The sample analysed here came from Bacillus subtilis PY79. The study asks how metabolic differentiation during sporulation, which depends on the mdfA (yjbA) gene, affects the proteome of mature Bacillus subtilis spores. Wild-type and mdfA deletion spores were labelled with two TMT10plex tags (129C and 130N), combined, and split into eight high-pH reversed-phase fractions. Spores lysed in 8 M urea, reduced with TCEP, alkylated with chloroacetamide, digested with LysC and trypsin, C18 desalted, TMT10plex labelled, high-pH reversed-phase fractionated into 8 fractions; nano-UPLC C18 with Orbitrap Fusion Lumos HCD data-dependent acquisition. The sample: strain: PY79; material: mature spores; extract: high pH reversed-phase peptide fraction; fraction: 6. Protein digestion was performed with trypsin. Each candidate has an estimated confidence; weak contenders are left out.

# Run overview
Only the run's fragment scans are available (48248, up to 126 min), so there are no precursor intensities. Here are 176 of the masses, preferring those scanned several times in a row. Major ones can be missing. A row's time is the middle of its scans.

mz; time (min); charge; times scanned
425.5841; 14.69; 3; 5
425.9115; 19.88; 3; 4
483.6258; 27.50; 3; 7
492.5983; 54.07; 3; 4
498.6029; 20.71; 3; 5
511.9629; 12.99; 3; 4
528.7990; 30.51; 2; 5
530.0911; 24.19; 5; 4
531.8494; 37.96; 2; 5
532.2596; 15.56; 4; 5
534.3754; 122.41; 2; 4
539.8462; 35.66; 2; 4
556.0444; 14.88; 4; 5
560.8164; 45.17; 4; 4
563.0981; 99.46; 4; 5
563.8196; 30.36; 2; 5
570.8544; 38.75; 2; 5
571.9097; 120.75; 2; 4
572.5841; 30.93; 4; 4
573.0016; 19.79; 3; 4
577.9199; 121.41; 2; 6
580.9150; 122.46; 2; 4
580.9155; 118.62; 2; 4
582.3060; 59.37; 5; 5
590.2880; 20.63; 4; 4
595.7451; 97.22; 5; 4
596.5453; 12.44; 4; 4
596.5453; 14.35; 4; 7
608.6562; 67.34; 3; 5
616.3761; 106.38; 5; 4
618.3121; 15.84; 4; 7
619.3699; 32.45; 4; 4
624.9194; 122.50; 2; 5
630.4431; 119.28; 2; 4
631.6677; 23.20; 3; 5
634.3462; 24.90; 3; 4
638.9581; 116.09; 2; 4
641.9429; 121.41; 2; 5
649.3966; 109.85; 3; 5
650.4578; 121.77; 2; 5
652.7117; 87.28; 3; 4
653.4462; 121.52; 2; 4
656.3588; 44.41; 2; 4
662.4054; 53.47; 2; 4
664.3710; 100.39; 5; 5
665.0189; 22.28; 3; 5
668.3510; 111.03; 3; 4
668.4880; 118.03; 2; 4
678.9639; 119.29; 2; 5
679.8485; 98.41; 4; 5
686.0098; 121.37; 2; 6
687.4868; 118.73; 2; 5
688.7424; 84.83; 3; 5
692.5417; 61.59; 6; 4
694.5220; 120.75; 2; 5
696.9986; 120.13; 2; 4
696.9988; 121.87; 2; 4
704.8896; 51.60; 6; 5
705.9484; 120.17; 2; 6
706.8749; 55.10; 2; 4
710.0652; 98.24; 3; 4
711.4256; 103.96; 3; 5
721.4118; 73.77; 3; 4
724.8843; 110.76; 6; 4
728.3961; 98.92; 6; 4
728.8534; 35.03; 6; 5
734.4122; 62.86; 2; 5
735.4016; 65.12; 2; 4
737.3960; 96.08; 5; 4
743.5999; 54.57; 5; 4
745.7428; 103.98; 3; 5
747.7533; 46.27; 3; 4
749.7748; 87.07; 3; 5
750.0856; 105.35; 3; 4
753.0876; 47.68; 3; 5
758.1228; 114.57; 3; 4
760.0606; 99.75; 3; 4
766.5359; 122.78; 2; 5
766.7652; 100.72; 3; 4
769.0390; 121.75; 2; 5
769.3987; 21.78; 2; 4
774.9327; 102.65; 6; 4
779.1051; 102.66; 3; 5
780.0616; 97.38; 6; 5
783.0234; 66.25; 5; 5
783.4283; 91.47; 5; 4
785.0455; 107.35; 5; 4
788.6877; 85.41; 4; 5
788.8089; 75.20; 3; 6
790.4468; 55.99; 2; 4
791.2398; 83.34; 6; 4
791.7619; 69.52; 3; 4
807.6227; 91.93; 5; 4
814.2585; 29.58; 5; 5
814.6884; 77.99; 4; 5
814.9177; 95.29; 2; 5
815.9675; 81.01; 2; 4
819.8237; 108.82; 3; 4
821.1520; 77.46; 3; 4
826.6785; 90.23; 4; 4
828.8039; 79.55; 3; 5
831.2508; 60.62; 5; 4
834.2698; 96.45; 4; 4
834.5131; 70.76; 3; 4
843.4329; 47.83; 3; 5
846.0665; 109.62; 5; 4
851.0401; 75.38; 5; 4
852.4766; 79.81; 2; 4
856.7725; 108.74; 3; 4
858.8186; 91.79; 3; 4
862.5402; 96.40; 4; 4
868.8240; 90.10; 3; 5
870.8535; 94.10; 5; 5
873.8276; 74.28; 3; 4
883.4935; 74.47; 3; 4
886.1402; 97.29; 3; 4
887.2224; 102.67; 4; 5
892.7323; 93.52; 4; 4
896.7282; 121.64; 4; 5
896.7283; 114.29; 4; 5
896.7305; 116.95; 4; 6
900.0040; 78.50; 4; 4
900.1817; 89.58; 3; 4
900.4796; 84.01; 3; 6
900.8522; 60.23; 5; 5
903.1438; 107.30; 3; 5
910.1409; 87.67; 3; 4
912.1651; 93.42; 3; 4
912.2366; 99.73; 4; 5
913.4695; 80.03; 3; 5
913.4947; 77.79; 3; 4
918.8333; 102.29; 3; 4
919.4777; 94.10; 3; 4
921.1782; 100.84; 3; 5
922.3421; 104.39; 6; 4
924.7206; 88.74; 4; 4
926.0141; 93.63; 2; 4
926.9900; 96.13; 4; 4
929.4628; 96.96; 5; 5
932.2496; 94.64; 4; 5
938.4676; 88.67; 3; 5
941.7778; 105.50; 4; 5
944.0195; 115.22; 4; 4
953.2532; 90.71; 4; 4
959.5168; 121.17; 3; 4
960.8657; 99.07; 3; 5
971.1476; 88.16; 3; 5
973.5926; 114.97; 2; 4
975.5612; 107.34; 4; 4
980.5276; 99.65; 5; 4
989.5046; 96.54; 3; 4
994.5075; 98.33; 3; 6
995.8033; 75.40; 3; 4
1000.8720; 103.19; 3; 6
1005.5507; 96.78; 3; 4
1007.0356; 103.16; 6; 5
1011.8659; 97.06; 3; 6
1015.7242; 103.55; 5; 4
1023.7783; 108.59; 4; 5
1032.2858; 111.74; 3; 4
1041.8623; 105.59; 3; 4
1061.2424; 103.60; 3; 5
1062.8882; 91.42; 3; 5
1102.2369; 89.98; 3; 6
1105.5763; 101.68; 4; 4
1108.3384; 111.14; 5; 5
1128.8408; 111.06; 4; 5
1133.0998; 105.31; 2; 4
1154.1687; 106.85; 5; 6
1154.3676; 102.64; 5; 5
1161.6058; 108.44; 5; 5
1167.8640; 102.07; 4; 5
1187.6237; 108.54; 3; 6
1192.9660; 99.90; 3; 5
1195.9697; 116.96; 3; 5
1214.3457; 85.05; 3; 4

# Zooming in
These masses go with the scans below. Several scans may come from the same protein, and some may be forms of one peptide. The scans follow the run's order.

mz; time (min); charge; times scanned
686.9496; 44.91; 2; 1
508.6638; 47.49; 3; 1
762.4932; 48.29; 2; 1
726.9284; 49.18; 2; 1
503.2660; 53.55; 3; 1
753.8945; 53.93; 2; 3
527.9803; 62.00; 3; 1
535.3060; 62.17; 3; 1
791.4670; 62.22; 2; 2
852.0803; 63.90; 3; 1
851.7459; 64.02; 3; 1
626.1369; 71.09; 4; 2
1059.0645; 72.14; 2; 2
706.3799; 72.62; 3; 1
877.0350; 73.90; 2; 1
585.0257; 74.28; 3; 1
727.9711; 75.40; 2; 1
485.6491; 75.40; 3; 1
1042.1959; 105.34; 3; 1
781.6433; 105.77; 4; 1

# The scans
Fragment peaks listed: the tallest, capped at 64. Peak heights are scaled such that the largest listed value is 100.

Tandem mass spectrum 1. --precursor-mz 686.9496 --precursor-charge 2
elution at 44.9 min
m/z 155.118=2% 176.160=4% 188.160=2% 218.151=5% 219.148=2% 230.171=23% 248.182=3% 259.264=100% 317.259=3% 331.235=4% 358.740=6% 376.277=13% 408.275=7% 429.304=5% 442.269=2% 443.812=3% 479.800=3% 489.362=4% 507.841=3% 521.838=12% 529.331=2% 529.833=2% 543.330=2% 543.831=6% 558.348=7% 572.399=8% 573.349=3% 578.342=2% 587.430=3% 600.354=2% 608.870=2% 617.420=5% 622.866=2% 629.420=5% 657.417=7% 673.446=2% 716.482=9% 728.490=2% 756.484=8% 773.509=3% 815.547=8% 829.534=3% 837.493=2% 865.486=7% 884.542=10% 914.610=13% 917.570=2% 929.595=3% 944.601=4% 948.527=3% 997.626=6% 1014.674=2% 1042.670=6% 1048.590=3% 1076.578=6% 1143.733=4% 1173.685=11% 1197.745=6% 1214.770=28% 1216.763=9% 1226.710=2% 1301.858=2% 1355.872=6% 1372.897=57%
Interpretation: [+229.1629]-TLNVNILK[+229.1629]
ID confidence: 98%
Identified fragments:
376.277: y1
489.362: y2
716.482: y4
358.740: y4^2+
815.547: y5
408.275: y5^2+
929.595: y6
1042.670: y7
521.838: y7^2+
558.348: b3
657.417: b4
884.542: b6
997.626: b7
629.420: a4
1372.897: parent
230.171: intact tag

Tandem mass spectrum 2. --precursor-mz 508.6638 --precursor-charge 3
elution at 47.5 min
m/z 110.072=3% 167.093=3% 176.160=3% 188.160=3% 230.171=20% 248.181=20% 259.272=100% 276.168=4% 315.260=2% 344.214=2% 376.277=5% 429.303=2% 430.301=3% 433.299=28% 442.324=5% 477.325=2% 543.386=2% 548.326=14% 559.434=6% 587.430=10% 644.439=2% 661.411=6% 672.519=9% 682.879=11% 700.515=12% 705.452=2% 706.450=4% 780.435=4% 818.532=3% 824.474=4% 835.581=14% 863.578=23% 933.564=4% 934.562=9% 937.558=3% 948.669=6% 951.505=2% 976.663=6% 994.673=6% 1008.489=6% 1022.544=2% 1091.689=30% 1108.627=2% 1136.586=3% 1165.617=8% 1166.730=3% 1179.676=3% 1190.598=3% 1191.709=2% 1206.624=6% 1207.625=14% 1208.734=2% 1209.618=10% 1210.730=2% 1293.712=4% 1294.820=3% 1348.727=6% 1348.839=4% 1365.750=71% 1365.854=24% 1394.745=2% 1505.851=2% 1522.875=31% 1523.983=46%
Interpretation: [+229.1629]-K[+229.1629]LYIDGK[+229.1629]
ID confidence: 99%
Identified fragments:
376.277: y1
433.299: y2
548.326: y3
661.411: y4
824.474: y5
937.558: y6
587.430: b1
700.515: b2
863.578: b3
976.663: b4
1091.689: b5
559.434: a1
672.519: a2
835.581: a3
948.669: a4
1523.983: parent
230.171: intact tag

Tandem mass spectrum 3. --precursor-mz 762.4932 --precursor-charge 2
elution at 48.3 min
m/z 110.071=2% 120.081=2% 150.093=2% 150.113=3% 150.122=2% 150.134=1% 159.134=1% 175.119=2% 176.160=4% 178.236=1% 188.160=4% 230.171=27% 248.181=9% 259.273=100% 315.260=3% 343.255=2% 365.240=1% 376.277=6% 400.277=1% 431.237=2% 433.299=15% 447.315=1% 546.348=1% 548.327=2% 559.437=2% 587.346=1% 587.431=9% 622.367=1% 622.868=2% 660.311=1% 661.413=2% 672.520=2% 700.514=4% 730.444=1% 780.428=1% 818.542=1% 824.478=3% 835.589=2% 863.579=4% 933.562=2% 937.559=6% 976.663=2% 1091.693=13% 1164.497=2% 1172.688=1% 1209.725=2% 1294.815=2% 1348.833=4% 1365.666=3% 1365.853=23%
Same neutral mass as scan 2, in a different charge state. Recurring here: that scan's b4, b5, y1, y2, y3, y4, y5 and y6.
Interpretation: [+229.1629]-K[+229.1629]LYIDGK[+229.1629]
ID confidence: 99%
Identified fragments:
376.277: y1
433.299: y2
548.327: y3
661.413: y4
824.478: y5
937.559: y6
587.431: b1
700.514: b2
863.579: b3
976.663: b4
1091.693: b5
546.348: b5^2+
559.437: a1
672.520: a2
835.589: a3
230.171: intact tag

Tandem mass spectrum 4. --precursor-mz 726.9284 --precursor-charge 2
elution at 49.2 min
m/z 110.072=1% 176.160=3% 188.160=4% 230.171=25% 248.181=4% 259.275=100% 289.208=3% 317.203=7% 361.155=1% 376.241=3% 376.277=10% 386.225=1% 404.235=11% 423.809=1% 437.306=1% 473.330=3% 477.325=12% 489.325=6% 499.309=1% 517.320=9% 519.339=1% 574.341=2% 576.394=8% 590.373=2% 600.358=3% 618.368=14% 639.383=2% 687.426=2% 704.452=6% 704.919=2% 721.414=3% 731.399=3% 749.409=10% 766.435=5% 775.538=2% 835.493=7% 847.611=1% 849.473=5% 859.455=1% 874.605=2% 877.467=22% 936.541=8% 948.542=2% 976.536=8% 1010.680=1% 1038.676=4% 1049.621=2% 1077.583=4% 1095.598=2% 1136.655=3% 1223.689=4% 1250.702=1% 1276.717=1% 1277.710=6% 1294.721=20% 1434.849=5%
Interpretation: [+229.1629]-SSLTMQVTK[+229.1629]
ID confidence: 99%
Identified fragments:
376.277: y1
477.325: y2
576.394: y3
704.452: y4
835.493: y5
936.541: y6
1049.621: y7
1136.655: y8
317.203: b1
404.235: b2
517.320: b3
618.368: b4
749.409: b5
877.467: b6
976.536: b7
1077.583: b8
687.426: y4-NH3
386.225: b2-H2O
499.309: b3-H2O
600.358: b4-H2O
731.399: b5-H2O
859.455: b6-H2O
289.208: a1
376.241: a2
489.325: a3
590.373: a4
721.414: a5
849.473: a6
948.542: a7
361.155: int(TMQ)
230.171: intact tag

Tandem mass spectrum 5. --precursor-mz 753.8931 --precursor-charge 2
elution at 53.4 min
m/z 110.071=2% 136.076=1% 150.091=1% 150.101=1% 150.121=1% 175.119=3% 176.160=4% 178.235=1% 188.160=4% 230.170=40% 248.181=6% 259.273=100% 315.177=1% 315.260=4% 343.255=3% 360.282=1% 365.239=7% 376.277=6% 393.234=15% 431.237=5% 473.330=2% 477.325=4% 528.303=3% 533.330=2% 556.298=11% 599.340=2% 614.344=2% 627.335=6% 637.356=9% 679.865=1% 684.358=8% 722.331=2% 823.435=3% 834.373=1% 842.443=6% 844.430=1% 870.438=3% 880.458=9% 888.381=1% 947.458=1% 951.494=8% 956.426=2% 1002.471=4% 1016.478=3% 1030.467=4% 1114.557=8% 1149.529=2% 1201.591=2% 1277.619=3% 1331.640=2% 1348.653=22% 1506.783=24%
Interpretation: [+229.1629]-YYAGWC[+57.0215]TK[+229.1629]
ID confidence: 99%
Identified fragments:
376.277: y1
477.325: y2
637.356: y3
823.435: y4
880.458: y5
951.494: y6
1114.557: y7
393.234: b1
556.298: b2
627.335: b3
684.358: b4
870.438: b5
1030.467: b6
365.239: a1
528.303: a2
599.340: a3
842.443: a5
1002.471: a6
1506.783: parent
136.076: imm. Y
230.170: intact tag

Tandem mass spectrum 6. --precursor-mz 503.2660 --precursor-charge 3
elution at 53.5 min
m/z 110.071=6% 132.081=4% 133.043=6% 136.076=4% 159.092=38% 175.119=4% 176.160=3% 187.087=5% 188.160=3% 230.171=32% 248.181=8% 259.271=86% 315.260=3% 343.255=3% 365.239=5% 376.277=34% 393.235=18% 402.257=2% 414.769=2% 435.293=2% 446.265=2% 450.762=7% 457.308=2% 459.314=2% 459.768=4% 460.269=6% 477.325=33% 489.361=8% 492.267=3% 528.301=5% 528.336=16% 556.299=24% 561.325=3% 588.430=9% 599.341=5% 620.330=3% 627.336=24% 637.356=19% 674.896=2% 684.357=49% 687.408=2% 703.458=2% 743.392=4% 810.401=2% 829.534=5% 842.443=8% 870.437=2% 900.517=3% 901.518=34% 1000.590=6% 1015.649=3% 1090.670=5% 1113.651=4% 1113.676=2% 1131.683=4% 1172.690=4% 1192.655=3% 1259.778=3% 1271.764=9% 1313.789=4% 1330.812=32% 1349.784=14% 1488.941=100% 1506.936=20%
Interpretation: [+229.1629]-YYAGWC[+57.0215]TK[+229.1629] via the M+1 peak
ID confidence: 99%
Identified fragments:
376.277: y1
477.325: y2
637.356: y3
393.235: b1
556.299: b2
627.336: b3
684.357: b4
870.437: b5
459.314: y2-H2O
620.330: y3-NH3
365.239: a1
528.301: a2
599.341: a3
842.443: a5
133.043: imm. C(cam)
136.076: imm. Y
159.092: imm. W
230.171: intact tag

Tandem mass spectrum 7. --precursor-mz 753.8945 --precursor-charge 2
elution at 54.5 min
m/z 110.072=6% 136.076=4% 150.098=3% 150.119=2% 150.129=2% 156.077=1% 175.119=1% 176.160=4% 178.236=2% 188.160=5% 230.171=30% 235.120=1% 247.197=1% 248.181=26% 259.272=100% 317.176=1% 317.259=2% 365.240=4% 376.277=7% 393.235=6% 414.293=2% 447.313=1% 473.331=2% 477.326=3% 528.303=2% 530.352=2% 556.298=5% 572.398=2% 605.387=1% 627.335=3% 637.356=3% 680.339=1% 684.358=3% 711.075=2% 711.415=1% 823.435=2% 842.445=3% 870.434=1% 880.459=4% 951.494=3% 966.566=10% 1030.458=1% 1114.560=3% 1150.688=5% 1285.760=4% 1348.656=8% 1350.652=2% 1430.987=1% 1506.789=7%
The same precursor as scan 5. Shared peaks include scan 5's b5, y1, y2, y3, y4, y5, y6 and y7.
Interpretation: [+229.1629]-YYAGWC[+57.0215]TK[+229.1629]
ID confidence: 99%
Identified fragments:
376.277: y1
477.326: y2
637.356: y3
823.435: y4
880.459: y5
951.494: y6
1114.560: y7
393.235: b1
556.298: b2
627.335: b3
684.358: b4
870.434: b5
365.240: a1
528.303: a2
842.445: a5
1506.789: parent
136.076: imm. Y
230.171: intact tag

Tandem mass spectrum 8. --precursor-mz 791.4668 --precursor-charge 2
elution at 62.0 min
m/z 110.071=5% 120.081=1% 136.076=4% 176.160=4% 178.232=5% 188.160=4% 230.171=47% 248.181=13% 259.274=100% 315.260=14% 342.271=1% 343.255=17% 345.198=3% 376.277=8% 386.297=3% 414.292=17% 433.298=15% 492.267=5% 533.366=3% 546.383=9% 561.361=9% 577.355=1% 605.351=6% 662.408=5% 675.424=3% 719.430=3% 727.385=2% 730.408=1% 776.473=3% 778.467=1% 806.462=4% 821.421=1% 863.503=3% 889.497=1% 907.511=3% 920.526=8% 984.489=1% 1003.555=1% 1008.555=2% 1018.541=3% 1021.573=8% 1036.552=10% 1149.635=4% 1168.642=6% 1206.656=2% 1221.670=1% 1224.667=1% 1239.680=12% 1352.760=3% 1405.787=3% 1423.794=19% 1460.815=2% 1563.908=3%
Interpretation: [+229.1629]-IAFTGSTEIGK[+229.1629]
ID confidence: 99%
Identified fragments:
376.277: y1
433.298: y2
546.383: y3
675.424: y4
776.473: y5
863.503: y6
920.526: y7
1021.573: y8
1168.642: y9
1239.680: y10
343.255: b1
414.292: b2
561.361: b3
662.408: b4
719.430: b5
806.462: b6
907.511: b7
1036.552: b8
1149.635: b9
1206.656: b10
1003.555: y8-H2O
1221.670: y10-H2O
889.497: b7-H2O
1018.541: b8-H2O
315.260: a1
386.297: a2
533.366: a3
778.467: a6
1008.555: a8
120.081: imm. F
230.171: intact tag

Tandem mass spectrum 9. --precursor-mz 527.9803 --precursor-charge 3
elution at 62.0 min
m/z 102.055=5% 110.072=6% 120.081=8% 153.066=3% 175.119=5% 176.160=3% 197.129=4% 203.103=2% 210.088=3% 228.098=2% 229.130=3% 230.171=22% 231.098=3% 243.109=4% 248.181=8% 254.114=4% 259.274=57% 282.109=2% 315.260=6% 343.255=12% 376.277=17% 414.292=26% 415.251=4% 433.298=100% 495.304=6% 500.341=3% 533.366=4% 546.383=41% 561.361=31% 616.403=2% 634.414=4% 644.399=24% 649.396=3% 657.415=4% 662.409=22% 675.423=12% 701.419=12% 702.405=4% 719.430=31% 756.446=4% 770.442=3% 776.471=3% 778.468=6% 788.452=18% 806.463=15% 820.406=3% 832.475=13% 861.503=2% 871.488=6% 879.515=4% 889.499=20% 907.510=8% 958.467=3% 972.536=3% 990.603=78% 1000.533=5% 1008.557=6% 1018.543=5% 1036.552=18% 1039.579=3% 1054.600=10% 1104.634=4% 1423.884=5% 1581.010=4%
Same neutral mass as scan 8, in a different charge state and at about the same time. The peaks in common include scan 8's b6, b7, b8, y1, y2, y3, y4 and y5.
Interpretation: [+229.1629]-IAFTGSTEIGK[+229.1629]
ID confidence: 99%
Identified fragments:
376.277: y1
433.298: y2
546.383: y3
675.423: y4
776.471: y5
343.255: b1
414.292: b2
561.361: b3
662.409: b4
719.430: b5
806.463: b6
907.510: b7
1036.552: b8
657.415: y4-H2O
644.399: b4-H2O
701.419: b5-H2O
788.452: b6-H2O
889.499: b7-H2O
1018.543: b8-H2O
315.260: a1
533.366: a3
634.414: a4
778.468: a6
879.515: a7
1008.557: a8
203.103: int(TE-CO)
231.098: int(TE)
102.055: imm. E
120.081: imm. F
230.171: intact tag

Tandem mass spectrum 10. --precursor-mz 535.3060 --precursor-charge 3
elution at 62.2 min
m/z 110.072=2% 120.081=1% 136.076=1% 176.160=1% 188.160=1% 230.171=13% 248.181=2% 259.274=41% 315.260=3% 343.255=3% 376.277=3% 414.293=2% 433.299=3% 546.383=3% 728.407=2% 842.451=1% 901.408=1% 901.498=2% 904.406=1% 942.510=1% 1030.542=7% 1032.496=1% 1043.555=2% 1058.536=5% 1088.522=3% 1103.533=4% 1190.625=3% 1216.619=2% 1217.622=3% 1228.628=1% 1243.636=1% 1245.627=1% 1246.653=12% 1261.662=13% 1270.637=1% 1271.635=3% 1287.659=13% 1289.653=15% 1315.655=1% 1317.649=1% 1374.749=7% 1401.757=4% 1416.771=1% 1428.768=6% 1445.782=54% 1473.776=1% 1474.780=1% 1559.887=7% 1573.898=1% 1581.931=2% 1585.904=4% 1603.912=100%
Interpretation: [+229.1629]-IAFTGSTEIGK[+229.1629] + a sodium ion in place of a proton (+21.982 Da) (site open)
ID confidence: 40%
Alternatives: another sequence or form (prob. 60%)
Identified fragments:
376.277: y1
433.299: y2
546.383: y3
942.510: y7
1043.555: y8
1190.625: y9
1261.662: y10
343.255: b1
414.293: b2
1058.536: b8
315.260: a1
1030.542: a8
1603.912: parent
120.081: imm. F
230.171: intact tag

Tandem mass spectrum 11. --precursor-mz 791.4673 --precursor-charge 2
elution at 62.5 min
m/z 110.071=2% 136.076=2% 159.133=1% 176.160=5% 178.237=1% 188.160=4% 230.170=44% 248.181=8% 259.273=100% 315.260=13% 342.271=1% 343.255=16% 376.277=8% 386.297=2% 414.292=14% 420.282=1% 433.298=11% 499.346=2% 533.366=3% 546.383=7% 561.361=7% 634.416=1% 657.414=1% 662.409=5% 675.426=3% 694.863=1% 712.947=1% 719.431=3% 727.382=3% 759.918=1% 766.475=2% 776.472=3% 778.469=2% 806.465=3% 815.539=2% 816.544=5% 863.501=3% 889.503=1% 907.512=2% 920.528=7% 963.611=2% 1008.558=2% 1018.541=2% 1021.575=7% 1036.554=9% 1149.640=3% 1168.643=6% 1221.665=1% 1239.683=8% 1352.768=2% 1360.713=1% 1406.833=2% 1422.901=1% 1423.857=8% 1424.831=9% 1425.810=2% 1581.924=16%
The same neutral mass as scan 9, at another charge and at about the same time. The peaks in common include that scan's b6, b7, b8, y1, y2, y3, y4 and y5.
Interpretation: [+229.1629]-IAFTGSTEIGK[+229.1629]
ID confidence: 99%
Identified fragments:
376.277: y1
433.298: y2
546.383: y3
675.426: y4
776.472: y5
863.501: y6
920.528: y7
1021.575: y8
1168.643: y9
1239.683: y10
343.255: b1
414.292: b2
561.361: b3
662.409: b4
719.431: b5
806.465: b6
907.512: b7
1036.554: b8
1149.640: b9
657.414: y4-H2O
1221.665: y10-H2O
889.503: b7-H2O
1018.541: b8-H2O
315.260: a1
386.297: a2
533.366: a3
634.416: a4
778.469: a6
1008.558: a8
1581.924: parent
230.170: intact tag

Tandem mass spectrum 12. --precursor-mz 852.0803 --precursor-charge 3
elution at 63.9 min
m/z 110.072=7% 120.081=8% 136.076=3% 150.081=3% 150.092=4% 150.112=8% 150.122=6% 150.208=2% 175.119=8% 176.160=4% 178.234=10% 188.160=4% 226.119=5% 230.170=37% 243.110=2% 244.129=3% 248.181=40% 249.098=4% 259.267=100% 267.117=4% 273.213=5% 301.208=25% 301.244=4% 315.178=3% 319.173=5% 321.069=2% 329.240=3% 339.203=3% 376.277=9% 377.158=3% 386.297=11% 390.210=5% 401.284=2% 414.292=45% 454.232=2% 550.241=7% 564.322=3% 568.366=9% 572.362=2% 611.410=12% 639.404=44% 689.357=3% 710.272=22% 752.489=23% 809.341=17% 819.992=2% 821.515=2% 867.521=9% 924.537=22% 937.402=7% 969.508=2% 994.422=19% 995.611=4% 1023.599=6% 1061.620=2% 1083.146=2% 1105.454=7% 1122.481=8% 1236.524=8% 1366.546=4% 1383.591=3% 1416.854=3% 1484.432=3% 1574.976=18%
Interpretation: [+229.1629]-AIPGALN[+0.9840]GVM[+15.9949]FNQGQVC[+57.0215]C[+57.0215]AGSR via the M+1 peak
ID confidence: 90%
Identified fragments:
175.119: y1
319.173: y3
390.210: y4
550.241: y5
710.272: y6
809.341: y7
937.402: y8
994.422: y9
1122.481: y10
1236.524: y11
1383.591: y12
301.208: b1
414.292: b2
568.366: b4
639.404: b5
752.489: b6
867.521: b7
924.537: b8
1023.599: b9
1105.454: y10-NH3
273.213: a1
386.297: a2
611.410: a5
995.611: a9
226.119: int(PGA)
243.110: int(NQ)
321.069: int(C[+57.0215]C[+57.0215])
339.203: int(IPGA)
454.232: int(PGALN[+0.9840])
120.081: imm. F
230.170: intact tag

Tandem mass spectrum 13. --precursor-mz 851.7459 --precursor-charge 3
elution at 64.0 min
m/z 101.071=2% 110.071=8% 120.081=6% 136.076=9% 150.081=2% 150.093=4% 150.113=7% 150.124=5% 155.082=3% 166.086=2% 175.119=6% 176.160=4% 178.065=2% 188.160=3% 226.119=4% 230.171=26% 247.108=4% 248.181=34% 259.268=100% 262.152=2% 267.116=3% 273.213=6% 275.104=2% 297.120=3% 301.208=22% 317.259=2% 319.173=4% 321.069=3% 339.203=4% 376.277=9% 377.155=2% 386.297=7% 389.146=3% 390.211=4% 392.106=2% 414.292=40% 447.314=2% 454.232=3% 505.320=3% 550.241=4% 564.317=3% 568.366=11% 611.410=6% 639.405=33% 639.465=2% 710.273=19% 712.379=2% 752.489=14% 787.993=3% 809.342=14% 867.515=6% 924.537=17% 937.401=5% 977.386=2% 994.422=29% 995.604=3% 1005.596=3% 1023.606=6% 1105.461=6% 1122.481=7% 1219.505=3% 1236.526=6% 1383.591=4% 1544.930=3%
Interpretation: [+229.1629]-AIPGALN[+0.9840]GVM[+15.9949]FNQGQVC[+57.0215]C[+57.0215]AGSR
ID confidence: 99%
Identified fragments:
175.119: y1
262.152: y2
319.173: y3
390.211: y4
550.241: y5
710.273: y6
809.342: y7
937.401: y8
994.422: y9
1122.481: y10
1236.526: y11
1383.591: y12
301.208: b1
414.292: b2
568.366: b4
639.405: b5
752.489: b6
867.515: b7
924.537: b8
1023.606: b9
977.386: y9-NH3
1105.461: y10-NH3
1219.505: y11-NH3
1005.596: b9-H2O
273.213: a1
386.297: a2
611.410: a5
155.082: int(PG)
226.119: int(PGA)
321.069: int(C[+57.0215]C[+57.0215])
339.203: int(IPGA)
392.106: int(C[+57.0215]C[+57.0215]A)
454.232: int(PGALN[+0.9840])
101.071: imm. Q
120.081: imm. F
230.171: intact tag

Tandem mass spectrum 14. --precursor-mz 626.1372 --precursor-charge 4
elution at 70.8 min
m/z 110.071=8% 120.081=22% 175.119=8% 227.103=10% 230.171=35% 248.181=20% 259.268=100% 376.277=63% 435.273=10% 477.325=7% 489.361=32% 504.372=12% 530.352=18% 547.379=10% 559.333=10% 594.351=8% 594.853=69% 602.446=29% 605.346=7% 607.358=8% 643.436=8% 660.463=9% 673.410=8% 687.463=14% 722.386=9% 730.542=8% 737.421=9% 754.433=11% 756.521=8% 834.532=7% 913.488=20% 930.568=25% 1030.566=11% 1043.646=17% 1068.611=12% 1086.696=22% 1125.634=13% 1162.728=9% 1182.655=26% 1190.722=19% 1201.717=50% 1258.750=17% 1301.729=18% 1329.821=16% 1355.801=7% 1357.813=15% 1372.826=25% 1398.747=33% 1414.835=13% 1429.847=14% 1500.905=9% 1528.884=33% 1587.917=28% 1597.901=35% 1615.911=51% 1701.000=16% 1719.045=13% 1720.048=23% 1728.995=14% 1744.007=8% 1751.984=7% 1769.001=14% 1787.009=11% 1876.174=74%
Interpretation: [+229.1629]-AIK[+229.1629]LSDDRTLN[+0.9840]VNILK[+229.1629]
ID confidence: 55%
Alternatives: [+229.1629]-AIK[+229.1629]LSDDRTLNVN[+0.9840]ILK[+229.1629] (prob. 40%)
Identified fragments under the best match:
376.277: y1
489.361: y2
602.446: y3
930.568: y6
1043.646: y7
1086.696: b6
1201.717: b7
1357.813: b8
477.325: b5-H2O^2+
1769.001: b12-NH3
1329.821: a8
673.410: int(K[+229.1629]LSD)
230.171: intact tag

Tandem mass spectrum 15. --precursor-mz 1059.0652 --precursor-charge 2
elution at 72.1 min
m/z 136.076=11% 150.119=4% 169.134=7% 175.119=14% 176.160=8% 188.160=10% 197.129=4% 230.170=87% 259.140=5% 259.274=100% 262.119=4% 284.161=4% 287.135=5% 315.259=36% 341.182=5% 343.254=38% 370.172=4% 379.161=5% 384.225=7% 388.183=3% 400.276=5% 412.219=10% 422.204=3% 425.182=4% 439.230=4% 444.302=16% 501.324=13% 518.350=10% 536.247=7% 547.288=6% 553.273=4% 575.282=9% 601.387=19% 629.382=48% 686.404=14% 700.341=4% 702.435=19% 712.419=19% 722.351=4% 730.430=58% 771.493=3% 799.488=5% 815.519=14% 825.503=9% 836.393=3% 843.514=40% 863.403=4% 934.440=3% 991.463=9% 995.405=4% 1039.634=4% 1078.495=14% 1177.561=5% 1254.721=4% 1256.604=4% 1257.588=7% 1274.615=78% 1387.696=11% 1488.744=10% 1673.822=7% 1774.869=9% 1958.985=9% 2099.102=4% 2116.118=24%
Interpretation: [+229.1629]-ITGQTIPVSGAYFNYTR
ID confidence: 99%
Identified fragments:
175.119: y1
439.230: y3
553.273: y4
700.341: y5
863.403: y6
934.440: y7
991.463: y8
1078.495: y9
1177.561: y10
1274.615: y11
1387.696: y12
1488.744: y13
1673.822: y15
1774.869: y16
343.254: b1
444.302: b2
501.324: b3
629.382: b4
730.430: b5
843.514: b6
1039.634: b8
1254.721: b11
259.140: y2-NH3
422.204: y3-NH3
536.247: y4-NH3
1256.604: y11-H2O
1257.588: y11-NH3
712.419: b5-H2O
825.503: b6-H2O
315.259: a1
601.387: a4
702.435: a5
815.519: a6
169.134: int(PV-CO)
197.129: int(PV)
262.119: int(FN)
284.161: int(PVS)
287.135: int(TGQ)
341.182: int(PVSG)
379.161: int(NYT)
388.183: int(TGQT)
412.219: int(PVSGA)
425.182: int(YFN)
575.282: int(PVSGAY)
136.076: imm. Y
230.170: intact tag

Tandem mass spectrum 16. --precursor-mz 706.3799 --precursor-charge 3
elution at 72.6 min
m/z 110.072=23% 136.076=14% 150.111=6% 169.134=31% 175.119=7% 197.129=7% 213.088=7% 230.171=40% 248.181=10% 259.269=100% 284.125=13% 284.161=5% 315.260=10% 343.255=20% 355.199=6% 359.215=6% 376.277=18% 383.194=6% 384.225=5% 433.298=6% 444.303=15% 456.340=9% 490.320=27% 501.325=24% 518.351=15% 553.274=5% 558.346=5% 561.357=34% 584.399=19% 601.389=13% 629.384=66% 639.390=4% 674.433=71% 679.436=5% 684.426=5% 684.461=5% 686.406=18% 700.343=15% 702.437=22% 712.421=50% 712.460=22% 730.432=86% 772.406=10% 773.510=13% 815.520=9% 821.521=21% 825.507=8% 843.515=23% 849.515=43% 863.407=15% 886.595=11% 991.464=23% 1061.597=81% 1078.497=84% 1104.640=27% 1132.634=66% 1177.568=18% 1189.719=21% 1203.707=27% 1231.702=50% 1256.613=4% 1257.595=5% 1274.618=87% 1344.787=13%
Same neutral mass as scan 15, in a different charge state. Recurring here: that scan's y1, y4, y5, y6, y8, y9, y10 and y11.
Interpretation: [+229.1629]-ITGQTIPVSGAYFNYTR
ID confidence: 99%
Identified fragments:
175.119: y1
553.274: y4
700.343: y5
863.407: y6
991.464: y8
1078.497: y9
1177.568: y10
1274.618: y11
343.255: b1
444.303: b2
501.325: b3
629.384: b4
730.432: b5
843.515: b6
1256.613: y11-H2O
1257.595: y11-NH3
712.421: b5-H2O
825.507: b6-H2O
315.260: a1
601.389: a4
702.437: a5
815.520: a6
284.161: int(PVS)
136.076: imm. Y
230.171: intact tag
Likely also present: [+229.1629]-ILQQHPDAVLVIAGGK[+229.1629], 3+, precursor 706.43. Ions: y1 376.277, y2 433.298, b2 456.340, y3 490.320, y4 561.357, b3 584.399, b4 712.460, y6 773.510, b5 849.515, y7 886.595, b7 1061.597, b8 1132.634, b9 1231.702, b10 1344.787

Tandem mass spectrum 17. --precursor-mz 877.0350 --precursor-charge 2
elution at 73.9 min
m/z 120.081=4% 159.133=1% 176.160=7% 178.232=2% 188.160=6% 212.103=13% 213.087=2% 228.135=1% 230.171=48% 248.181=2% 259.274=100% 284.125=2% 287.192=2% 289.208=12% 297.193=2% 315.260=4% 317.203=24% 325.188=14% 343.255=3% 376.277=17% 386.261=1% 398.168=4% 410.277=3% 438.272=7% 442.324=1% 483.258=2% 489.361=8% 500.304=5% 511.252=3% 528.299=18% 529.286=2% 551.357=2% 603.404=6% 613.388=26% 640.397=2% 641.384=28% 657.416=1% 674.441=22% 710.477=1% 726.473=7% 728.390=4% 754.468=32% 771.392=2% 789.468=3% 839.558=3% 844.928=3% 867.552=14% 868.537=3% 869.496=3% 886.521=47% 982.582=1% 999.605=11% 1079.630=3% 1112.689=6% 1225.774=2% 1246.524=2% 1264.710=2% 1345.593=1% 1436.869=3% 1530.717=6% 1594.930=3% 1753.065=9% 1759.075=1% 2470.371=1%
Interpretation: [+229.1629]-SPNILLPDANLK[+229.1629]
ID confidence: 99%
Identified fragments:
376.277: y1
489.361: y2
603.404: y3
674.441: y4
789.468: y5
886.521: y6
999.605: y7
500.304: y7^2+
1112.689: y8
1225.774: y9
613.388: y9^2+
1436.869: y11
317.203: b1
528.299: b3
641.384: b4
754.468: b5
867.552: b6
1079.630: b8
1264.710: b10
657.416: y4-NH3
869.496: y6-NH3
982.582: y7-NH3
289.208: a1
386.261: a2
726.473: a5
839.558: a6
1753.065: parent
212.103: int(PN)
213.087: int(PD)
228.135: int(NI)
284.125: int(PDA)
325.188: int(PNI)
398.168: int(PDAN)
438.272: int(PNIL)
511.252: int(PDANL)
551.357: int(PNILL)
230.171: intact tag

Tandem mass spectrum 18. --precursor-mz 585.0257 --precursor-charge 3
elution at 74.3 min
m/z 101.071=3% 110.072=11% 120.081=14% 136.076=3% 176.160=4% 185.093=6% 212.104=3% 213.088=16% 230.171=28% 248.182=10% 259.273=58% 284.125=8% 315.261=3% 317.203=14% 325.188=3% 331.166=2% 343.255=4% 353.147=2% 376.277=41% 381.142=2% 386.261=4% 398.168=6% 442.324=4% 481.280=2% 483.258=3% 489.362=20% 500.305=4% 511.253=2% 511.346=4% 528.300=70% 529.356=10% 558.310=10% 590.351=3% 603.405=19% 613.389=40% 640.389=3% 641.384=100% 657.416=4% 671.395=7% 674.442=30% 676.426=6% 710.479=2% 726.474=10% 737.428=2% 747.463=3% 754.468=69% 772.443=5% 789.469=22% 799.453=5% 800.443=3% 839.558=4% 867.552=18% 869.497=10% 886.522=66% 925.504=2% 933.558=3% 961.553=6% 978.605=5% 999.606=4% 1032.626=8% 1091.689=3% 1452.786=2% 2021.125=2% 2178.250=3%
The same neutral mass as scan 17, in a different charge state and at about the same time. Recurring here: that scan's y2, y3, y4, y5, y6, y7, y7^2+ and y9^2+.
Interpretation: [+229.1629]-SPNILLPDANLK[+229.1629]
ID confidence: 99%
Identified fragments:
376.277: y1
489.362: y2
603.405: y3
674.442: y4
789.469: y5
886.522: y6
999.606: y7
500.305: y7^2+
613.389: y9^2+
317.203: b1
528.300: b3
641.384: b4
754.468: b5
867.552: b6
657.416: y4-NH3
772.443: y5-NH3
869.497: y6-NH3
386.261: a2
726.474: a5
839.558: a6
185.093: int(PD-CO)
212.104: int(PN)
213.088: int(PD)
284.125: int(PDA)
325.188: int(PNI)
398.168: int(PDAN)
511.253: int(PDANL)
230.171: intact tag

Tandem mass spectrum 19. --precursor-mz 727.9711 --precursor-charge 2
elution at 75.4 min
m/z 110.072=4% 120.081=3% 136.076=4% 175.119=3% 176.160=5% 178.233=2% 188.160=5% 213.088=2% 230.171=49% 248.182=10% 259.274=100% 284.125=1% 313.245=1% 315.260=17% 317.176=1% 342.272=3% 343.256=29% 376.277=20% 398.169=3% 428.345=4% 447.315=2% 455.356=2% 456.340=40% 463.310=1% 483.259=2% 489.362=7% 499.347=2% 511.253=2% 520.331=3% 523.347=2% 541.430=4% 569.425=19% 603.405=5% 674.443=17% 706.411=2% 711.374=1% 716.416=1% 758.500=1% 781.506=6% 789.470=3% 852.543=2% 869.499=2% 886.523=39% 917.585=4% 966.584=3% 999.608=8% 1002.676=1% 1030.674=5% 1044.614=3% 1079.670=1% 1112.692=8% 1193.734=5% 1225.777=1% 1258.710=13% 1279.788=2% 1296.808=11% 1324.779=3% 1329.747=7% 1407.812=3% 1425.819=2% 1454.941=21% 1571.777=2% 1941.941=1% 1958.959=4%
Against scan 18, the neutral mass is about 298.13 Da lighter. Shared peaks include that scan's y1, y2, y3, y4, y5, y6 and y7. Moved by the same mass: scan 18's b4 to 343.256 (b1 here), b5 to 456.340 (b2 here), b6 to 569.425 (b3 here).
Interpretation: [+229.1629]-ILLPDANLK[+229.1629]
ID confidence: 99%
Identified fragments:
376.277: y1
489.362: y2
603.405: y3
674.443: y4
789.470: y5
886.523: y6
999.608: y7
1112.692: y8
343.256: b1
456.340: b2
569.425: b3
781.506: b5
852.543: b6
966.584: b7
1079.670: b8
869.499: y6-NH3
315.260: a1
428.345: a2
541.430: a3
1454.941: parent
213.088: int(PD)
284.125: int(PDA)
398.169: int(PDAN)
511.253: int(PDANL)
230.171: intact tag

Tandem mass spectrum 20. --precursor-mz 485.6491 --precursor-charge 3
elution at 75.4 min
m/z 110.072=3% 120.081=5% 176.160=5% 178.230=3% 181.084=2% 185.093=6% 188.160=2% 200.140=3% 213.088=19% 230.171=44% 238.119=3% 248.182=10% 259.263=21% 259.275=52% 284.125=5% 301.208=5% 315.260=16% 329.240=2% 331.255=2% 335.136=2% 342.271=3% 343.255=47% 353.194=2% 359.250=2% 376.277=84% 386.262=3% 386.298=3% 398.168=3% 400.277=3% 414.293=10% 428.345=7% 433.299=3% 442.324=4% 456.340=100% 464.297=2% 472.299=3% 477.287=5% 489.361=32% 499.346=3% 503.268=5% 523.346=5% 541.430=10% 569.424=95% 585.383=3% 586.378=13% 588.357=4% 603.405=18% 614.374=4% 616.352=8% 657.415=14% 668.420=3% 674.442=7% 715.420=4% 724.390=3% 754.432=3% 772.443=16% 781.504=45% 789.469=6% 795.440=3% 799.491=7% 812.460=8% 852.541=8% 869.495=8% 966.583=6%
Same neutral mass as scan 19, in a different charge state and at about the same time. Shared peaks include that scan's b5, b6, b7, y1, y2, y3, y4 and y5.
Interpretation: [+229.1629]-ILLPDANLK[+229.1629]
ID confidence: 99%
Identified fragments:
376.277: y1
489.361: y2
603.405: y3
674.442: y4
789.469: y5
343.255: b1
456.340: b2
569.424: b3
781.504: b5
852.541: b6
966.583: b7
359.250: y1-NH3
586.378: y3-NH3
657.415: y4-NH3
772.443: y5-NH3
869.495: y6-NH3
315.260: a1
428.345: a2
541.430: a3
185.093: int(PD-CO)
213.088: int(PD)
284.125: int(PDA)
398.168: int(PDAN)
230.171: intact tag

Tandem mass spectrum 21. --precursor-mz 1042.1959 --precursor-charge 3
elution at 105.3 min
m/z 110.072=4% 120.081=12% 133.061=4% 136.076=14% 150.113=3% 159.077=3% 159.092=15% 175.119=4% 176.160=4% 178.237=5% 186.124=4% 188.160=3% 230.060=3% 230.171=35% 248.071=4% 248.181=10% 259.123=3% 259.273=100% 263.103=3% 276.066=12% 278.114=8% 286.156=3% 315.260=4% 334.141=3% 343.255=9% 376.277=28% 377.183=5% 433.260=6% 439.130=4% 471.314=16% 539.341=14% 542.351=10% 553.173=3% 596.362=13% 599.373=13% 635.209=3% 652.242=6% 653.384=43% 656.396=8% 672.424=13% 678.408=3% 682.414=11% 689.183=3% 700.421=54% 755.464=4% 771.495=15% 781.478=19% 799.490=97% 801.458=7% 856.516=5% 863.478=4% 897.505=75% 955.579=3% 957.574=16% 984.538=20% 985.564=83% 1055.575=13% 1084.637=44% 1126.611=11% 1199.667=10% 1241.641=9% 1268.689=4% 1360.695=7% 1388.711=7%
Interpretation: [+229.1629]-LQAGTVWVN[+0.9840]C[+57.0215]YNVFDAASPFGGYK[+229.1629] via the M+1 peak
ID confidence: 85%
Alternatives: another sequence or form (prob. 15%)
Identified fragments:
376.277: y1
539.341: y2
596.362: y3
653.384: y4
897.505: y6
984.538: y7
1055.575: y8
1126.611: y9
1241.641: y10
1388.711: y11
343.255: b1
471.314: b2
542.351: b3
599.373: b4
700.421: b5
799.490: b6
985.564: b7
1084.637: b8
1199.667: b9
682.414: b5-H2O
781.478: b6-H2O
315.260: a1
672.424: a5
771.495: a6
957.574: a7
159.077: int(GT)
248.071: int(N[+0.9840]C[+57.0215]-CO)
263.103: int(FD)
276.066: int(N[+0.9840]C[+57.0215])
278.114: int(YN)
286.156: int(VW)
334.141: int(FDA)
377.183: int(YNV)
439.130: int(N[+0.9840]C[+57.0215]Y)
553.173: int(N[+0.9840]C[+57.0215]YN)
120.081: imm. F
136.076: imm. Y
159.092: imm. W
230.171: intact tag

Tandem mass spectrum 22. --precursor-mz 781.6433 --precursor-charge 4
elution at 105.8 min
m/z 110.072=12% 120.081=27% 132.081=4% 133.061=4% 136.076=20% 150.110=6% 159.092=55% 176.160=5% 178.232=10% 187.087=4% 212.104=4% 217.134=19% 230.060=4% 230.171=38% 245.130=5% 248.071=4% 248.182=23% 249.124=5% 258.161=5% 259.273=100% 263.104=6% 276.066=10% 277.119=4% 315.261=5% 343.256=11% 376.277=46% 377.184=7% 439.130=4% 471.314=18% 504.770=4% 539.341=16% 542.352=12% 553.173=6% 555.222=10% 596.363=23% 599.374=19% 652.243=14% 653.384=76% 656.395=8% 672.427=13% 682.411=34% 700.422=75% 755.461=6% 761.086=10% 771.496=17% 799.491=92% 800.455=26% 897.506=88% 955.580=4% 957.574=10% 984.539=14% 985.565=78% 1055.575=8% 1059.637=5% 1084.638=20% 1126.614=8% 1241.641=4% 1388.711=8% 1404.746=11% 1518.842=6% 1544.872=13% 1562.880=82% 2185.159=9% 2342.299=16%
Interpretation: [+229.1629]-LQAGTVWVNC[+57.0215]YN[+0.9840]VFDAASPFGGYK[+229.1629]
ID confidence: 45%
Alternatives: [+229.1629]-LQAGTVWVN[+0.9840]C[+57.0215]YNVFDAASPFGGYK[+229.1629] (prob. 35%); [+229.1629]-LQAGTVWVNC[+57.0215]YNVFDAASPFGGYK[+229.1629] via the M+1 peak (prob. 10%)
Identified fragments under the best match:
376.277: y1
539.341: y2
596.363: y3
653.384: y4
800.455: y5
897.506: y6
984.539: y7
1055.575: y8
1126.614: y9
1241.641: y10
1388.711: y11
343.256: b1
471.314: b2
542.352: b3
599.374: b4
700.422: b5
799.491: b6
985.565: b7
1084.638: b8
682.411: b5-H2O
315.261: a1
672.427: a5
771.496: a6
957.574: a7
217.134: int(PF-CO)
245.130: int(PF)
263.104: int(FD)
439.130: int(C[+57.0215]YN[+0.9840])
553.173: int(NC[+57.0215]YN[+0.9840])
120.081: imm. F
136.076: imm. Y
159.092: imm. W
230.171: intact tag

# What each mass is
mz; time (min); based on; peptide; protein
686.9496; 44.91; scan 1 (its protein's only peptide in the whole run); [+229.1629]-TLNVNILK[+229.1629]; SIR2-like domain-containing protein (A0AAP1H7I7) (rests on one peptide)
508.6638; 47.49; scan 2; [+229.1629]-K[+229.1629]LYIDGK[+229.1629]; dhaS
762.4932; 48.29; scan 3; [+229.1629]-K[+229.1629]LYIDGK[+229.1629]; dhaS
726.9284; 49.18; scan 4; [+229.1629]-SSLTMQVTK[+229.1629]; dhaS
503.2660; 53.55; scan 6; [+229.1629]-YYAGWC[+57.0215]TK[+229.1629] via the M+1 peak; dhaS
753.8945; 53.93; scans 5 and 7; [+229.1629]-YYAGWC[+57.0215]TK[+229.1629]; dhaS
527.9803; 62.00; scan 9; [+229.1629]-IAFTGSTEIGK[+229.1629]; dhaS
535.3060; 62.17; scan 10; [+229.1629]-IAFTGSTEIGK[+229.1629] and a sodium ion in place of a proton (+21.982 Da), position not fixed by the fragments (only a guess); dhaS, if the peptide is right
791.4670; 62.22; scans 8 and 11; [+229.1629]-IAFTGSTEIGK[+229.1629]; dhaS
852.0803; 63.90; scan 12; [+229.1629]-AIPGALN[+0.9840]GVM[+15.9949]FNQGQVC[+57.0215]C[+57.0215]AGSR via the M+1 peak; dhaS
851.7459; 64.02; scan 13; [+229.1629]-AIPGALN[+0.9840]GVM[+15.9949]FNQGQVC[+57.0215]C[+57.0215]AGSR; dhaS
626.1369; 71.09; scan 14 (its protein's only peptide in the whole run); [+229.1629]-AIK[+229.1629]LSDDRTLN[+0.9840]VNILK[+229.1629] (site uncertain); SIR2-like domain-containing protein (A0AAP1H7I7) (rests on one peptide)
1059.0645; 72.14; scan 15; [+229.1629]-ITGQTIPVSGAYFNYTR; dhaS
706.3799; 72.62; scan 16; [+229.1629]-ITGQTIPVSGAYFNYTR; dhaS
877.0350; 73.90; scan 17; [+229.1629]-SPNILLPDANLK[+229.1629]; dhaS
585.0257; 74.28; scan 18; [+229.1629]-SPNILLPDANLK[+229.1629]; dhaS
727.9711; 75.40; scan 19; [+229.1629]-ILLPDANLK[+229.1629]; dhaS
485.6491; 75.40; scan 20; [+229.1629]-ILLPDANLK[+229.1629]; dhaS
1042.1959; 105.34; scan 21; [+229.1629]-LQAGTVWVN[+0.9840]C[+57.0215]YNVFDAASPFGGYK[+229.1629] via the M+1 peak; dhaS
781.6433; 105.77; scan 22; [+229.1629]-LQAGTVWVNC[+57.0215]YN[+0.9840]VFDAASPFGGYK[+229.1629] (uncertain); dhaS

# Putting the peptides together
- Scans 1 and 14: 2 peptides of SIR2-like domain-containing protein (B4122_2529, A0AAP1H7I7). These scans cover residues 352-367 of its 569 residues.
- Scans 2, 3, 4, 5, 6, 7, 8, 9, 11, 12, 13, 15, 16, 17, 18, 19, 20, 21 and 22: 9 peptides of Putative aldehyde dehydrogenase DhaS (dhaS, O34660). These scans cover residues 2-10, 21-27, 130-154, 240-250, 271-282, 284-305 and 444-467 of its 495 residues. Scan 10 may belong here too.